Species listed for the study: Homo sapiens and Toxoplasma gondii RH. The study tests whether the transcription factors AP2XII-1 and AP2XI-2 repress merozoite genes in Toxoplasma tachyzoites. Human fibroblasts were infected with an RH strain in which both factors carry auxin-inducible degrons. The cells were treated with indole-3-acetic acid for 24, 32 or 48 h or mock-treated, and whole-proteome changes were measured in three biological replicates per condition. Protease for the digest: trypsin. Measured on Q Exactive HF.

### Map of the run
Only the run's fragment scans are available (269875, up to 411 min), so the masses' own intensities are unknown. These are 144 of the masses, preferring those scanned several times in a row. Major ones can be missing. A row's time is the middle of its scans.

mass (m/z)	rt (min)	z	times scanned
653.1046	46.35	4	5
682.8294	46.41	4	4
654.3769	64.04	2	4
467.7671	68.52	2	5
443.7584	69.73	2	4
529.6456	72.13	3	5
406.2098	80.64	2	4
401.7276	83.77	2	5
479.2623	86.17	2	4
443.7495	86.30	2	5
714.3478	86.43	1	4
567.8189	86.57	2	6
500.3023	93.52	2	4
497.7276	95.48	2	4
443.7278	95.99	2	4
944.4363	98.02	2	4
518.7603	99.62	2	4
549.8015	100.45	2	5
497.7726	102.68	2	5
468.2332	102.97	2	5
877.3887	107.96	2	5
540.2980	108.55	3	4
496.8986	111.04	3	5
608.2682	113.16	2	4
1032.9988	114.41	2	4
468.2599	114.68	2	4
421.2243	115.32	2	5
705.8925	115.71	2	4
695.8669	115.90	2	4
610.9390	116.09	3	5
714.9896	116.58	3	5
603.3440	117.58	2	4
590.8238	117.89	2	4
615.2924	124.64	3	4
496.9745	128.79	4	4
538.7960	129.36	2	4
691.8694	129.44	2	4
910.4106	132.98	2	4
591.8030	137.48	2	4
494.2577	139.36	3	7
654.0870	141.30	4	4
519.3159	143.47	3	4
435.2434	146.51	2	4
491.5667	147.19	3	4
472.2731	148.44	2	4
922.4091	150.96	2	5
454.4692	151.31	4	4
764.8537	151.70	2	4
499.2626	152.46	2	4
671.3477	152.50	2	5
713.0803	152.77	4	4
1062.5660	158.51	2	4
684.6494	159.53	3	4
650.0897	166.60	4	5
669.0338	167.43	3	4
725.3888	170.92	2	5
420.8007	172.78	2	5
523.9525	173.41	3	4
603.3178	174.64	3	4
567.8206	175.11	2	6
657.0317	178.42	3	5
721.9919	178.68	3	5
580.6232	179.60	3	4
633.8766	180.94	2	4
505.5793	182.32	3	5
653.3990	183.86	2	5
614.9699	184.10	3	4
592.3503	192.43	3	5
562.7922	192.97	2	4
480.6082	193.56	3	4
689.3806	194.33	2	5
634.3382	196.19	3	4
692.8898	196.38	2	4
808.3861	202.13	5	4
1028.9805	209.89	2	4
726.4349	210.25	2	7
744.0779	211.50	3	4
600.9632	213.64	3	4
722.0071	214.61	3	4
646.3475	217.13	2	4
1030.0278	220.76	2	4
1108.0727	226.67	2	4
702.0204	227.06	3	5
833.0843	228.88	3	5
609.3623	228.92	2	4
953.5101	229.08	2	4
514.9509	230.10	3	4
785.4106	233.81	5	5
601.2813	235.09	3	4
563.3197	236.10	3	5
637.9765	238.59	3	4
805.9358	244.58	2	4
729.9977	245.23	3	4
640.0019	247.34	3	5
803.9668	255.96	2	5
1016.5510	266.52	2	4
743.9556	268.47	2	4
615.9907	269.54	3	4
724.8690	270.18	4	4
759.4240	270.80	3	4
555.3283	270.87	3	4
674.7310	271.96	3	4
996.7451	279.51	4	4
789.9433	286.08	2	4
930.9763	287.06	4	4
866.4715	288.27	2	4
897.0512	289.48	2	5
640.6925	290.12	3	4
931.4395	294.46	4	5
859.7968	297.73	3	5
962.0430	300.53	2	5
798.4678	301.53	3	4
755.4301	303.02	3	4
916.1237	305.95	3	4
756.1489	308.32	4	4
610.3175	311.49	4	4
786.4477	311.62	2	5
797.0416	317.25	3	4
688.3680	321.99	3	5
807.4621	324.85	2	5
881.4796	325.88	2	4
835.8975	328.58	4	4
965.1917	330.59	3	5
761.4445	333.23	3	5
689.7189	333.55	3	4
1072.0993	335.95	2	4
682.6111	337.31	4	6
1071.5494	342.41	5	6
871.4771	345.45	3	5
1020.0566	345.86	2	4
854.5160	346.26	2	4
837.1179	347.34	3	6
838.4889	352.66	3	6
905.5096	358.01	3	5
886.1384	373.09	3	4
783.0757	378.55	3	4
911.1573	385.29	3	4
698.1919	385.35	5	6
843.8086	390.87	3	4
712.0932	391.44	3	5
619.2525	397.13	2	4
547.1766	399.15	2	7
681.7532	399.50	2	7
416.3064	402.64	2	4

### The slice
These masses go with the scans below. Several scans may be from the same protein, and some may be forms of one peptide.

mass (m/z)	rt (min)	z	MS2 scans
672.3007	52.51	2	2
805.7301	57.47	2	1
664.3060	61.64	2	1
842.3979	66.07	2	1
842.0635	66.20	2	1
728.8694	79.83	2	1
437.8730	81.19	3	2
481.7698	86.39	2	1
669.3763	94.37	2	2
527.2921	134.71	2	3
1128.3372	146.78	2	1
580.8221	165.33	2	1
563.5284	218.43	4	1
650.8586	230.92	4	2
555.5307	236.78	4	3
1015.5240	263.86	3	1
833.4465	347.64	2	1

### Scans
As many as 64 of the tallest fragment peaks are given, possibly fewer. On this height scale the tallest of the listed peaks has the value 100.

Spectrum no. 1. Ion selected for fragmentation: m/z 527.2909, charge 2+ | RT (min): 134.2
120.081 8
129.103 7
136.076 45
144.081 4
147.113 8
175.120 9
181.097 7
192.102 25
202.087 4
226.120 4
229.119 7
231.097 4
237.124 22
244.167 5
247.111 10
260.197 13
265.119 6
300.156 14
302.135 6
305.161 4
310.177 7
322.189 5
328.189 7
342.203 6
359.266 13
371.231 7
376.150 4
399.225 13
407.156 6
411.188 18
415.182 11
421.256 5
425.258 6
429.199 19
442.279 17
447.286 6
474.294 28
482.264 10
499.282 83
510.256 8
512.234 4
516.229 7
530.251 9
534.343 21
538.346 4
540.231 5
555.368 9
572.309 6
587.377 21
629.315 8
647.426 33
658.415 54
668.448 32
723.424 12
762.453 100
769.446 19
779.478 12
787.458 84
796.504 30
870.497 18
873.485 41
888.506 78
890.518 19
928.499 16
Putative peptide: YQDILVFR (confidence 99%)
Source protein: Spermidine synthase (SRM, P19623, Homo sapiens)
Explained peaks:
762.453 y6
136.076 Y immonium
873.485 y7-NH3
647.426 y5
534.343 y4
890.518 y7
175.120 y1
120.081 F immonium
342.203 DIL internal
407.156 b3
322.189 y2
421.256 y3
305.161 y2-NH3

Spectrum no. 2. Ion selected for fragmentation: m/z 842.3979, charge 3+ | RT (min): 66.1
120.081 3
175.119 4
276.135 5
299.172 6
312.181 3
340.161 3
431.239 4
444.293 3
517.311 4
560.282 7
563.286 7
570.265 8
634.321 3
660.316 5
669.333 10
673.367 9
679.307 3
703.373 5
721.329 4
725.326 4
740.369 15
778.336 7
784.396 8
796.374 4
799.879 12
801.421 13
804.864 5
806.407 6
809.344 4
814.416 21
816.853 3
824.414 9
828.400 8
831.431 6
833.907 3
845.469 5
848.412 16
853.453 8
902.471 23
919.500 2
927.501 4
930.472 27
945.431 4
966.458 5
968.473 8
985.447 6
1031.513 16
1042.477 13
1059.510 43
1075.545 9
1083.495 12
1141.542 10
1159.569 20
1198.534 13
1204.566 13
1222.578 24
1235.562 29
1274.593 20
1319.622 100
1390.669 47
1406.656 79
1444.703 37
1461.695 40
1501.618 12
Putative peptide: AVQAAN(+0.98)GDTPHAGEETEC(+57.02)GAIVLGR at M+1 (confidence 90%)
Source protein: Putative transmembrane protein (BN1205_091980, B6KF69, Toxoplasma gondii)
Explained peaks:
1390.669 y13
1461.695 y14
848.412 y16²⁺
1042.477 y20²⁺
799.879 y15²⁺
299.172 b3
845.469 y8
725.326 b15²⁺
175.119 y1
444.293 y4

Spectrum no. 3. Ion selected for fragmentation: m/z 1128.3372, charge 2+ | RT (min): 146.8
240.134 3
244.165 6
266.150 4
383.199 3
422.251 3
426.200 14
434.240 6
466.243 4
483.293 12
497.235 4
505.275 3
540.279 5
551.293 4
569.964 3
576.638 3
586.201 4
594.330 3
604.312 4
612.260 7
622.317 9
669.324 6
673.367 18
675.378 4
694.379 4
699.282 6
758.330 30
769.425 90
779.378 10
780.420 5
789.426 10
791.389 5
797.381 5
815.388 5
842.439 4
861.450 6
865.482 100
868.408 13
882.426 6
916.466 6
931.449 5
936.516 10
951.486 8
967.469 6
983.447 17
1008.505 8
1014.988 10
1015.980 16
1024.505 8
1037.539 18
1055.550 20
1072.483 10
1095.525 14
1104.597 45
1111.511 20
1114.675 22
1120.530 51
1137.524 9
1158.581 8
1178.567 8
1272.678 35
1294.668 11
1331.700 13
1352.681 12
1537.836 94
Putative peptide: unidentified

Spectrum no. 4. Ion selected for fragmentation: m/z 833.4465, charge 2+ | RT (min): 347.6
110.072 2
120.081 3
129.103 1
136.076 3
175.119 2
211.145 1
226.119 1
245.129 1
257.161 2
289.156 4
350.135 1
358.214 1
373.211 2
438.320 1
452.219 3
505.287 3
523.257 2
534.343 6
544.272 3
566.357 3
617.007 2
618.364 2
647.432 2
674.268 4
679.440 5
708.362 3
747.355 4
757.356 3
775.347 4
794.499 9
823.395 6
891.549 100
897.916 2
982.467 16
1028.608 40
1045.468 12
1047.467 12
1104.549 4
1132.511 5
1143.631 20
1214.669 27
Putative peptide: (+27.99)-LFYADHPFIFLVR (confidence 90%)
Source protein: Serpin H1 (SERPINH1, P50454, Homo sapiens)
Explained peaks:
891.549 y7
1028.608 y8
1214.669 y10
1143.631 y9
794.499 y6
534.343 y4
775.347 b6
289.156 b2
452.219 b3
505.287 PFIF internal
136.076 Y immonium
120.081 F immonium
257.161 y2-NH3
647.432 y5
523.257 b4
618.364 PFIFL internal
175.119 y1
110.072 H immonium
350.135 YAD internal
358.214 PFI internal
245.129 PF internal

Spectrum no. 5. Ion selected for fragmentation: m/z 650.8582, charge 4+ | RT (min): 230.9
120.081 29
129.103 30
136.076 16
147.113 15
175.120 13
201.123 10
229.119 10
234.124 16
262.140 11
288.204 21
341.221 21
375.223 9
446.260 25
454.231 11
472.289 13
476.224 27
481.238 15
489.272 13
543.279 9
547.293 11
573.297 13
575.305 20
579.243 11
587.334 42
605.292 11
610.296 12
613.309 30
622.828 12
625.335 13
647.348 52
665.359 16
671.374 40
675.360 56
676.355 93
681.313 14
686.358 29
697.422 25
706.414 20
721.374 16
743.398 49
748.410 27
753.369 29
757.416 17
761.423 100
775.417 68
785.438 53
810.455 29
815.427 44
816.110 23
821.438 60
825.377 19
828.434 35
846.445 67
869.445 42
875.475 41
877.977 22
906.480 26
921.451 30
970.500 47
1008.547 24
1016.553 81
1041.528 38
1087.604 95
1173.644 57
Putative peptide: GVVEVTHDLQK(+57.02)HLAGLGLTEAIDK (confidence 25%); or GVVEVTH(+57.02)DLQKHLAGLGLTEAIDK (confidence 20%); or GVVEVTHDLQKH(+57.02)LAGLGLTEAIDK (confidence 20%); or none of these (confidence 35%)
These differ only in where the modification sits.
Source protein: Serpin H1 (SERPINH1, P50454, Homo sapiens), if the peptide is right
Explained peaks for the first candidate:
1087.604 y11
676.355 y6
1016.553 y10
846.445 y8
821.438 b15²⁺
815.427 y22³⁺
828.434 y8-H2O
129.103 a2
748.410 b13-H2O²⁺
906.480 b17²⁺
446.260 y4
1008.547 y18²⁺
877.977 b16²⁺
575.305 y5
757.416 b13²⁺
147.113 y1
262.140 y2
375.223 y3

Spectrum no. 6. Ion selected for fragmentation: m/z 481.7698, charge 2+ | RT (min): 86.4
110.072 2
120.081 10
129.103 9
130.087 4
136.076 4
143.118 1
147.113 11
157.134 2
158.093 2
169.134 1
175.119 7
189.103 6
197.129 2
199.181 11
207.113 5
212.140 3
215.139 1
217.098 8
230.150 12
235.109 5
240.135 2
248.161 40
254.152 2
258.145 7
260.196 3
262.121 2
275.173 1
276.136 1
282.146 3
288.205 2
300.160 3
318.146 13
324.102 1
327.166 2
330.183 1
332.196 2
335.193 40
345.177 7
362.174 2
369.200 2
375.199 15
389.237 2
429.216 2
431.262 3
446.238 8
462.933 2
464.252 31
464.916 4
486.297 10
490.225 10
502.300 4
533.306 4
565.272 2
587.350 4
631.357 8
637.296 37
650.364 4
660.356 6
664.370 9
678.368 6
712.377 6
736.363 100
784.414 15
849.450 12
Putative peptide: LIVFDAER (confidence 99%)
Source protein: Putative transmembrane protein (BN1205_091980, B6KF69, Toxoplasma gondii)
Explained peaks:
736.363 y6
637.296 y5
375.199 y3
849.450 y7
199.181 a2
490.225 y4
120.081 F immonium
175.119 y1
158.093 y1-NH3
362.174 VFD internal

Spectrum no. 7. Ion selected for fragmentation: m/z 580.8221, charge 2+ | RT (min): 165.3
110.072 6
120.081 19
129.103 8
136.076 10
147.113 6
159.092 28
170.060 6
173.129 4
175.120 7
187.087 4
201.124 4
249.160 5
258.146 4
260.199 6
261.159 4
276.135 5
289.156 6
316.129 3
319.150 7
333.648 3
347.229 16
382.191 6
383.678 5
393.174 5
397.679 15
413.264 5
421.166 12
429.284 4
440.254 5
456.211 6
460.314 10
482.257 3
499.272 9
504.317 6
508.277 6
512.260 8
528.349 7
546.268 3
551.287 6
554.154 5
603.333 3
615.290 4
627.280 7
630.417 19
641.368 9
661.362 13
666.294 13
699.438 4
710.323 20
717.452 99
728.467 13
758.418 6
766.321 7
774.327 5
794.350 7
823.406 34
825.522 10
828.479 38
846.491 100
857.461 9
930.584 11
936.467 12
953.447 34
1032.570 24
Putative peptide: GAWESGLLSLK (confidence 99%)
Source protein: Putative transmembrane protein (BN1205_091980, B6KF69, Toxoplasma gondii)
Explained peaks:
846.491 y8
717.452 y7
828.479 y8-H2O
159.092 W immonium
1032.570 y9
630.417 y6
347.229 y3
460.314 y4
129.103 y1-H2O
260.199 y2
147.113 y1
508.277 y9-NH3²⁺
699.438 y7-H2O
201.124 LS internal
258.146 SGL internal
173.129 LS-CO internal
316.129 WE internal

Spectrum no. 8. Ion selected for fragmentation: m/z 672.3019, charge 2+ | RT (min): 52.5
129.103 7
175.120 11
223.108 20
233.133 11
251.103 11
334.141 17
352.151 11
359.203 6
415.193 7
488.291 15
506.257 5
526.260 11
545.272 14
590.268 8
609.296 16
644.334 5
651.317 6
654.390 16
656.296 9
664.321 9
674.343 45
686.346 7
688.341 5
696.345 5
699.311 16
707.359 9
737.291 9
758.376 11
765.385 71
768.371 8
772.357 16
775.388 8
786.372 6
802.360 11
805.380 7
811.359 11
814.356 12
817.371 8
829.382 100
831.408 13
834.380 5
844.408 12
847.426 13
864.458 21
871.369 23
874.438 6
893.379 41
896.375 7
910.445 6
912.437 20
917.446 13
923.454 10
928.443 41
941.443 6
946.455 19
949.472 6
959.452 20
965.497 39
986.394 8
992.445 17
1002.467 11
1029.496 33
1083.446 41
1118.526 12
Putative peptide: SYTVGVMM(+15.99)M(+15.99)HR (confidence 30%); or SYTVGVM(+15.99)MM(+15.99)HR (confidence 30%); or SYTVGVM(+15.99)M(+15.99)MHR (confidence 30%)
These differ only in where the modification sits.
Source protein: Serpin H1 (SERPINH1, P50454, Homo sapiens)
Explained peaks for the first candidate:
829.382 y7-CH4SO
893.379 y7
1029.496 y9-CH4SO
223.108 a2
334.141 b3-H2O
992.445 y8
772.357 y6-CH4SO
175.120 y1
352.151 b3
251.103 b2
737.291 y5

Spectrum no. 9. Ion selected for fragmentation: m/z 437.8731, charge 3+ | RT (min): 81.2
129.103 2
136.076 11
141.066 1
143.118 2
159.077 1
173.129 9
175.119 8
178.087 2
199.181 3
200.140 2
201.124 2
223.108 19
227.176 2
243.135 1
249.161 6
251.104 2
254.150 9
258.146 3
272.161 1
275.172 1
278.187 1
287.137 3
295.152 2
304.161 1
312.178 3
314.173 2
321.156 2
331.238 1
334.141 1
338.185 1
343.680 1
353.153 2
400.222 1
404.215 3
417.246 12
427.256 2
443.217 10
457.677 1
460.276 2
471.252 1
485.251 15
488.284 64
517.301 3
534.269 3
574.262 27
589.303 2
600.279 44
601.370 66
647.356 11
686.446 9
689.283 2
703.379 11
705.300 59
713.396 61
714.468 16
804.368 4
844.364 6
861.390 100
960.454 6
Putative peptide: SYTVGVMMMHR (confidence 99%)
Source protein: Serpin H1 (SERPINH1, P50454, Homo sapiens)
Explained peaks:
861.390 y7
705.300 y5
574.262 y4
223.108 a2
136.076 Y immonium
443.217 y3
173.129 TV-CO internal
175.119 y1
960.454 y8
844.364 y7-NH3
804.368 y6
312.178 y2
258.146 TVG internal
589.303 b6-H2O
201.124 TV internal
295.152 y2-NH3
251.104 b2
353.153 y5²⁺
334.141 b3-H2O
Probably co-isolated: GTLLALER (2+, m/z 436.77): b2 159.077, b3 272.161, y2 304.161, y3 417.246, y4 488.284, y5 601.370

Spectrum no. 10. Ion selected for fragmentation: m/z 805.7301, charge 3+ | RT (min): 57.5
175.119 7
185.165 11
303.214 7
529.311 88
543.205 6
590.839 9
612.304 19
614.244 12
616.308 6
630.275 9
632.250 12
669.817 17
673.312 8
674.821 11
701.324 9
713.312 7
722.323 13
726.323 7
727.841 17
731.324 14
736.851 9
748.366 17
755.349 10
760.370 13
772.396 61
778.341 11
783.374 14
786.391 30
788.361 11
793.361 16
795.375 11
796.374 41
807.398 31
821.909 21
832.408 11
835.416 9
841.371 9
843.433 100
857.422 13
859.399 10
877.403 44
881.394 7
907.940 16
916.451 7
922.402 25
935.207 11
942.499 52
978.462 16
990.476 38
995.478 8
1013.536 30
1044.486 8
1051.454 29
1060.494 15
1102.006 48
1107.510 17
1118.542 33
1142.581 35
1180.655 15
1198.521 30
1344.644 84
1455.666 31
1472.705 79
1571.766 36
Putative peptide: LVDSGETAAVQSDEAVAGADPEKR (confidence 99%)
Source protein: Putative transmembrane protein (BN1205_091980, B6KF69, Toxoplasma gondii)
Explained peaks:
843.433 y8
529.311 y4
1344.644 y13
1472.705 y14
772.396 y7
942.499 y9
1102.006 y22²⁺
1571.766 y15
1142.581 y11
1455.666 b15-H2O
1013.536 y10
786.391 y15²⁺
821.909 y16²⁺
727.841 y14-H2O²⁺
907.940 y18²⁺
857.422 y17²⁺
185.165 a2
755.349 b8-H2O
736.851 y14²⁺
1044.486 y21²⁺
175.119 y1
303.214 y2

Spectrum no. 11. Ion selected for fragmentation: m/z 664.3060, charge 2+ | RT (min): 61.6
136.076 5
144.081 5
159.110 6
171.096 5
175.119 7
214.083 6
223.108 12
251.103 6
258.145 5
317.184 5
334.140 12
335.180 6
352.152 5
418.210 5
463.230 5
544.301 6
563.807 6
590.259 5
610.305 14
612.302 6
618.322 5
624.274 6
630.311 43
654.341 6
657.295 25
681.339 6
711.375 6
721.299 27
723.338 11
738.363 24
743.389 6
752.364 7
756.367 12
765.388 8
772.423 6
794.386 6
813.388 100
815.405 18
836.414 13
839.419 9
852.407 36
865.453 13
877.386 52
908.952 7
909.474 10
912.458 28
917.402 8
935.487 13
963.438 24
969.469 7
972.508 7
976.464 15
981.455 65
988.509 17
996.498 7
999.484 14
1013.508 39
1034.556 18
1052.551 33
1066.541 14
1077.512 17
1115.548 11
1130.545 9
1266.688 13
Relative to scan 9, this peptide measures about 16.00 Da heavier. Shared peaks include that scan's b2 and y1. Shifted by that mass: that scan's y4 to 590.259, y5 to 721.299, y7 to 877.386, y8 to 976.464.
Putative peptide: SYTVGVMMM(+15.99)HR (confidence 55%); or SYTVGVMM(+15.99)MHR (confidence 45%)
These differ only in where the modification sits.
Source protein: Serpin H1 (SERPINH1, P50454, Homo sapiens)
Explained peaks for the first candidate:
813.388 y7-CH4SO
877.386 y7
1013.508 y9-CH4SO
912.458 y8-CH4SO
721.299 y5
738.363 b7
1077.512 y9
976.464 y8
756.367 y6-CH4SO
334.140 b3-H2O
223.108 a2
175.119 y1
251.103 b2
352.152 b3
590.259 y4
136.076 Y immonium

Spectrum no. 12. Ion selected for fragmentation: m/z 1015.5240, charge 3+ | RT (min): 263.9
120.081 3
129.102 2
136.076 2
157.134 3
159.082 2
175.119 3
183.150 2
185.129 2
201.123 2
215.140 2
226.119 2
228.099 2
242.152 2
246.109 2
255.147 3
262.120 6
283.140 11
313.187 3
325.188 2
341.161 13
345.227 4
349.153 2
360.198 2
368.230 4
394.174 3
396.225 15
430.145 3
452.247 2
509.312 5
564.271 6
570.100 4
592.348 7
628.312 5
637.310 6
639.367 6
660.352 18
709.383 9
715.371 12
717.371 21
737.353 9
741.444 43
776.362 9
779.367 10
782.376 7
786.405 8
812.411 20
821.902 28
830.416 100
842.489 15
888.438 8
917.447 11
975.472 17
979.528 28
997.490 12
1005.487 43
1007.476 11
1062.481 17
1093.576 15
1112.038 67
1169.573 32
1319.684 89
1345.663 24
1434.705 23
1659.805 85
Putative peptide: ALEPGQLITIAYDPENPENHTPWIAVR (confidence 90%)
Source protein: Putative transmembrane protein (BN1205_091980, B6KF69, Toxoplasma gondii)
Explained peaks:
830.416 y14²⁺
1319.684 y11
1659.805 y14
1112.038 y19²⁺
741.444 y6
821.902 y14-NH3²⁺
979.528 y8
717.371 y12²⁺
660.352 y11²⁺
396.225 PGQL internal
842.489 y7
1093.576 y9
283.140 PGQ internal
709.383 b7
509.312 PGQLI internal
345.227 y3
157.134 a2
175.119 y1
185.129 b2
136.076 Y immonium
215.140 IT internal
242.152 QL internal

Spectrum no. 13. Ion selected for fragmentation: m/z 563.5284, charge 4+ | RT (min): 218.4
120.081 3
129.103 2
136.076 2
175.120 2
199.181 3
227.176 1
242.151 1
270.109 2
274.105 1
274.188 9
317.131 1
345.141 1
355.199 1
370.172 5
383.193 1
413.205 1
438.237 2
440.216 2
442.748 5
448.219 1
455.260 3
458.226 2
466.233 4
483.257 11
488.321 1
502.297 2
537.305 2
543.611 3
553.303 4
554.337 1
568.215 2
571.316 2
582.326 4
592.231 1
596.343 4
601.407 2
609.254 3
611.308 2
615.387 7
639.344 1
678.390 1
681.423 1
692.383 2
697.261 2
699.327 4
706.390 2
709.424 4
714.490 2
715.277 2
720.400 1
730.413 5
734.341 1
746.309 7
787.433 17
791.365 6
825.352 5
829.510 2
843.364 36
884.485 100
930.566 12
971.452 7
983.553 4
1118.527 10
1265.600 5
Putative peptide: TDGALLVNAMFFKPHW(+31.99)DEK (confidence 85%); or none of these (confidence 15%)
Source protein: Serpin H1 (SERPINH1, P50454, Homo sapiens)
Explained peaks:
843.364 y6
1118.527 y8
746.309 y5
971.452 y7
791.365 y12²⁺
825.352 y6-H2O
1265.600 y9
553.303 b6-H2O
609.254 y4
120.081 F immonium
568.215 PHW(+31.99)D internal
458.226 b5
129.103 y1-H2O
571.316 b6
440.216 b5-H2O
697.261 PHW(+31.99)DE internal
734.341 y11²⁺
317.131 NAM internal
592.231 y4-NH3
345.141 b4
274.105 b3
242.151 GAL internal

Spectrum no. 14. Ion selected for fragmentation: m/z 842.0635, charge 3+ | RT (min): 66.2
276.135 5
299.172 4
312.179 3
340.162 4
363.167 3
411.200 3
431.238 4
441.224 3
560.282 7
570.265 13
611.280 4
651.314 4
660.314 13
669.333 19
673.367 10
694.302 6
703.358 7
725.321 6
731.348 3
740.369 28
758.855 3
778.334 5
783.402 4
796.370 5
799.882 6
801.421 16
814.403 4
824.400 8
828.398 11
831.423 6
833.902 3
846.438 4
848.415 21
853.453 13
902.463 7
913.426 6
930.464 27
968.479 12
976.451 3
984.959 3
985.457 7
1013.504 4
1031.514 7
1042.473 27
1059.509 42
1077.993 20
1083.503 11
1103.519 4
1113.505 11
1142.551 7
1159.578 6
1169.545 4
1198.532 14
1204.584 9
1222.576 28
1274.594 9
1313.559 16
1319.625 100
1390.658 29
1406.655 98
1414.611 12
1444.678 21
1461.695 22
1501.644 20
Putative peptide: AVQAAN(+0.98)GDTPHAGEETEC(+57.02)GAIVLGR (confidence 85%); or none of these (confidence 15%)
Source protein: Putative transmembrane protein (BN1205_091980, B6KF69, Toxoplasma gondii)
Explained peaks:
1390.658 y13
1042.473 y20²⁺
1461.695 y14
848.415 y16²⁺
1444.678 y14-NH3
1077.993 y21²⁺
1113.505 y22²⁺
1204.584 y11
985.457 y19²⁺ isotope
725.321 b15²⁺
799.882 y15²⁺
299.172 b3
976.451 y19-NH3²⁺
731.348 y14²⁺
984.959 y19²⁺
Probably co-isolated: LLPNQAAENASTDDDDLAVEEHR (3+, m/z 841.72): y2 312.179, y3 441.224, y4 570.265, y5 669.333, y6 740.369, y7 853.453, y8 968.479, y9 1083.503, y10 1198.532, y11 1313.559, y12 1414.611, y13 1501.644

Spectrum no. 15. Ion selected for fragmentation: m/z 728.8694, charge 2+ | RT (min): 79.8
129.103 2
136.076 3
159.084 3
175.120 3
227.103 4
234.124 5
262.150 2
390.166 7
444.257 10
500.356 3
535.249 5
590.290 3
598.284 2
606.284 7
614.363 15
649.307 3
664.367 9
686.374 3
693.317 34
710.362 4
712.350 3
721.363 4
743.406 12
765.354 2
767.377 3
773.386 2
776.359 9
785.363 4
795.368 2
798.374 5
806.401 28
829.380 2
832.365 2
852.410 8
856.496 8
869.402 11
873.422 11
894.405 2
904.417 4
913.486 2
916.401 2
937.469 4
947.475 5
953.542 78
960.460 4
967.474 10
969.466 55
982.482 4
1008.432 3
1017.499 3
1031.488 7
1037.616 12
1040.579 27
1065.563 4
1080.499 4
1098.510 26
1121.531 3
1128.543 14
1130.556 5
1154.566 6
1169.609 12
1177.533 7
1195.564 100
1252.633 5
Putative peptide: SAEESPLEGLPATR (confidence 99%)
Source protein: Putative transmembrane protein (BN1205_044920, B9PU37, Toxoplasma gondii)
Explained peaks:
953.542 y9
1040.579 y10
614.363 y6
1169.609 y11
743.406 y7
444.257 y4
856.496 y8
175.120 y1
Probably co-isolated: NFPEYLSASGESR (2+, m/z 728.84): y2 262.150, y5 535.249, y6 606.284, y7 693.317, y8 806.401, y9 969.466, y10 1098.510, y11 1195.564

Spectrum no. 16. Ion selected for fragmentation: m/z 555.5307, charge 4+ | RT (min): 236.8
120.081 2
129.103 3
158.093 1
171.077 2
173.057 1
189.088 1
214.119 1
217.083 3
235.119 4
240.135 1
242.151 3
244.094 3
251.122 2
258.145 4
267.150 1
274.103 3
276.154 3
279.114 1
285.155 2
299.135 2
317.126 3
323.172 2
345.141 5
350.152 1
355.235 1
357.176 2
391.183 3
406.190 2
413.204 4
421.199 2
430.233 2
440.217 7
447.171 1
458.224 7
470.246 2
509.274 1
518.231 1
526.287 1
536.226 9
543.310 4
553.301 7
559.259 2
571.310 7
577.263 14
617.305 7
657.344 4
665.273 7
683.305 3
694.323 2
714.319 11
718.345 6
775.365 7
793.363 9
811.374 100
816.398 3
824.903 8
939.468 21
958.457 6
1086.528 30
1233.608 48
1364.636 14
Compared with scan 13, this peptide measures about 31.99 Da lighter. Shared peaks include that scan's b3, b4, b5 and b6. Shifted by that mass: scan 13's y4 to 577.263, y5 to 714.319, y6 to 811.374, y7 to 939.468, y8 to 1086.528.
Putative peptide: TDGALLVNAMFFKPHWDEK (confidence 99%)
Source protein: Serpin H1 (SERPINH1, P50454, Homo sapiens)
Explained peaks:
811.374 y6
1233.608 y9
1086.528 y8
939.468 y7
1364.636 y10
577.263 y4
714.319 y5
793.363 y6-H2O
536.226 PHWD internal
824.903 y13²⁺
617.305 y9²⁺
440.217 b5-H2O
553.301 b6-H2O
775.365 y12²⁺
458.224 b5
665.273 PHWDE internal
571.310 b6
718.345 y11²⁺
345.141 b4
258.145 y2-H2O
235.119 PH internal
543.310 a6
276.154 y2
274.103 b3
129.103 y1-H2O
217.083 b2
244.094 DGA internal
391.183 y3
242.151 GAL internal
317.126 NAM internal
120.081 F immonium
421.199 PHW internal
251.122 MF-CO internal
357.176 DGAL internal
430.233 a5
406.190 y6²⁺
285.155 VNA internal
355.235 GALL internal
214.119 VN internal
189.088 a2
350.152 AMF internal
279.114 MF internal
173.057 DG internal

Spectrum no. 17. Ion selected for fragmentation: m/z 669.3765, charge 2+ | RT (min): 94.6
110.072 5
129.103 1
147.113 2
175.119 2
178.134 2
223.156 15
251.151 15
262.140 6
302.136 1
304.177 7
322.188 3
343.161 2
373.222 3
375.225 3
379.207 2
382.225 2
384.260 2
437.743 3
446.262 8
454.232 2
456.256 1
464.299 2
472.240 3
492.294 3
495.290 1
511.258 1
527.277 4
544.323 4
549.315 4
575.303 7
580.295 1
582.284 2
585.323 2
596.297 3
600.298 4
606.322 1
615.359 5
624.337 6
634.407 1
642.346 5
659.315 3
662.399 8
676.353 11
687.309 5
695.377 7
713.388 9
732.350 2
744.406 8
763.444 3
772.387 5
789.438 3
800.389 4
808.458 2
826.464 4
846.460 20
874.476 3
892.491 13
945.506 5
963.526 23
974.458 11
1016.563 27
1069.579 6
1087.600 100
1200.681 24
Putative peptide: HLAGLGLTEAIDK (confidence 99%)
Source protein: Serpin H1 (SERPINH1, P50454, Homo sapiens)
Explained peaks:
1087.600 y11
1016.563 y10
1200.681 y12
963.526 b10
846.460 y8
251.151 b2
223.156 a2
892.491 b9
676.353 y6
662.399 b7
446.262 y4
575.303 y5
304.177 b3-H2O
262.140 y2
110.072 H immonium
549.315 b6
874.476 b9-H2O
373.222 b8-H2O²⁺
789.438 y7
322.188 b3
375.225 y3
763.444 b8
492.294 b5
437.743 b9-H2O²⁺
379.207 b4
382.225 b8²⁺
464.299 a5
147.113 y1
302.136 TEA internal
634.407 a7
129.103 y1-H2O
Probably co-isolated: VENLYEGPMDDEAAQGIR (3+, m/z 669.64): y1 175.119, b3 343.161, y5 544.323, y6 615.359, y9 974.458

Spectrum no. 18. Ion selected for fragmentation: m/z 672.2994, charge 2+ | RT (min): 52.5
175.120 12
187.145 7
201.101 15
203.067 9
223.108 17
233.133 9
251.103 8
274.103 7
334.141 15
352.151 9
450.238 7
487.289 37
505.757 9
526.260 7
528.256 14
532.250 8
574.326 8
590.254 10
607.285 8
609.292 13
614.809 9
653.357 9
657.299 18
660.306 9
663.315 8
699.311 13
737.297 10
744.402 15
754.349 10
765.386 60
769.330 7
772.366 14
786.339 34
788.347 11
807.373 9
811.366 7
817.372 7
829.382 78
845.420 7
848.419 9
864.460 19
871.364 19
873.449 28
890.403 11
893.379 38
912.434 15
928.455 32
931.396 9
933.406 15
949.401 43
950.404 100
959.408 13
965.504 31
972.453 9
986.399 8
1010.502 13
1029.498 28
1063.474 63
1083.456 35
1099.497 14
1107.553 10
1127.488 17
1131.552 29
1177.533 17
Against scan 9, the neutral mass is about 31.99 Da heavier. Recurring here: scan 9's b2 and y1. Shifted by that mass: that scan's y5 to 737.297, y7 to 893.379.
Putative peptide: SYTVGVM(+15.99)MM(+15.99)HR (confidence 50%); or SYTVGVM(+15.99)M(+15.99)MHR (confidence 35%)
These differ only in where the modification sits.
Source protein: Serpin H1 (SERPINH1, P50454, Homo sapiens)
Explained peaks for the first candidate:
829.382 y7-CH4SO
893.379 y7
928.455 y8-CH4SO
1029.498 y9-CH4SO
223.108 a2
334.141 b3-H2O
772.366 y6-CH4SO
175.120 y1
590.254 y4
754.349 b7
737.297 y5
352.151 b3
251.103 b2
526.260 y4-CH4SO

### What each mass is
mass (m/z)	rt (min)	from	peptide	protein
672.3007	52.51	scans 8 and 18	SYTVGVM(+15.99)MM(+15.99)HR (site uncertain)	SERPINH1
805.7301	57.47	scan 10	LVDSGETAAVQSDEAVAGADPEKR	Putative transmembrane protein (B6KF69)
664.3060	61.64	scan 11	SYTVGVMMM(+15.99)HR (site uncertain)	SERPINH1
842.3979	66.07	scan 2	AVQAAN(+0.98)GDTPHAGEETEC(+57.02)GAIVLGR at M+1	Putative transmembrane protein (B6KF69)
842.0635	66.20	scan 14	AVQAAN(+0.98)GDTPHAGEETEC(+57.02)GAIVLGR	Putative transmembrane protein (B6KF69)
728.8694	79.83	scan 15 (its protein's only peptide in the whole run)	SAEESPLEGLPATR	Putative transmembrane protein (B9PU37) (rests on one peptide)
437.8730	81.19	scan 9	SYTVGVMMMHR	SERPINH1
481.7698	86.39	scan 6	LIVFDAER	Putative transmembrane protein (B6KF69)
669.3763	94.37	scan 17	HLAGLGLTEAIDK	SERPINH1
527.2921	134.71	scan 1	YQDILVFR	SRM
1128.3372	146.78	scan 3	unassigned	-
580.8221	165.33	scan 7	GAWESGLLSLK	Putative transmembrane protein (B6KF69)
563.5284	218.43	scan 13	TDGALLVNAMFFKPHW(+31.99)DEK	SERPINH1
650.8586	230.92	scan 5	GVVEVTHDLQK(+57.02)HLAGLGLTEAIDK (only a guess)	SERPINH1, if the peptide is right
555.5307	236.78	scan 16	TDGALLVNAMFFKPHWDEK	SERPINH1
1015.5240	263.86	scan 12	ALEPGQLITIAYDPENPENHTPWIAVR	Putative transmembrane protein (B6KF69)
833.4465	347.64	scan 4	(+27.99)-LFYADHPFIFLVR	SERPINH1

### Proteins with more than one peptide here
- Scans 2, 6, 7, 10, 12 and 14: 5 peptides of Putative transmembrane protein (BN1205_091980, B6KF69, Toxoplasma gondii). These scans cover residues 255-279, 296-306, 385-408, 523-549 and 565-572 of its 612 residues.
- Scans 4, 8, 9, 11, 13, 16, 17 and 18: 4 peptides of Serpin H1 (SERPINH1, P50454, Homo sapiens). These scans cover residues 195-213, 229-239, 320-332 and 381-393 of its 418 residues. Scan 5 may belong here too.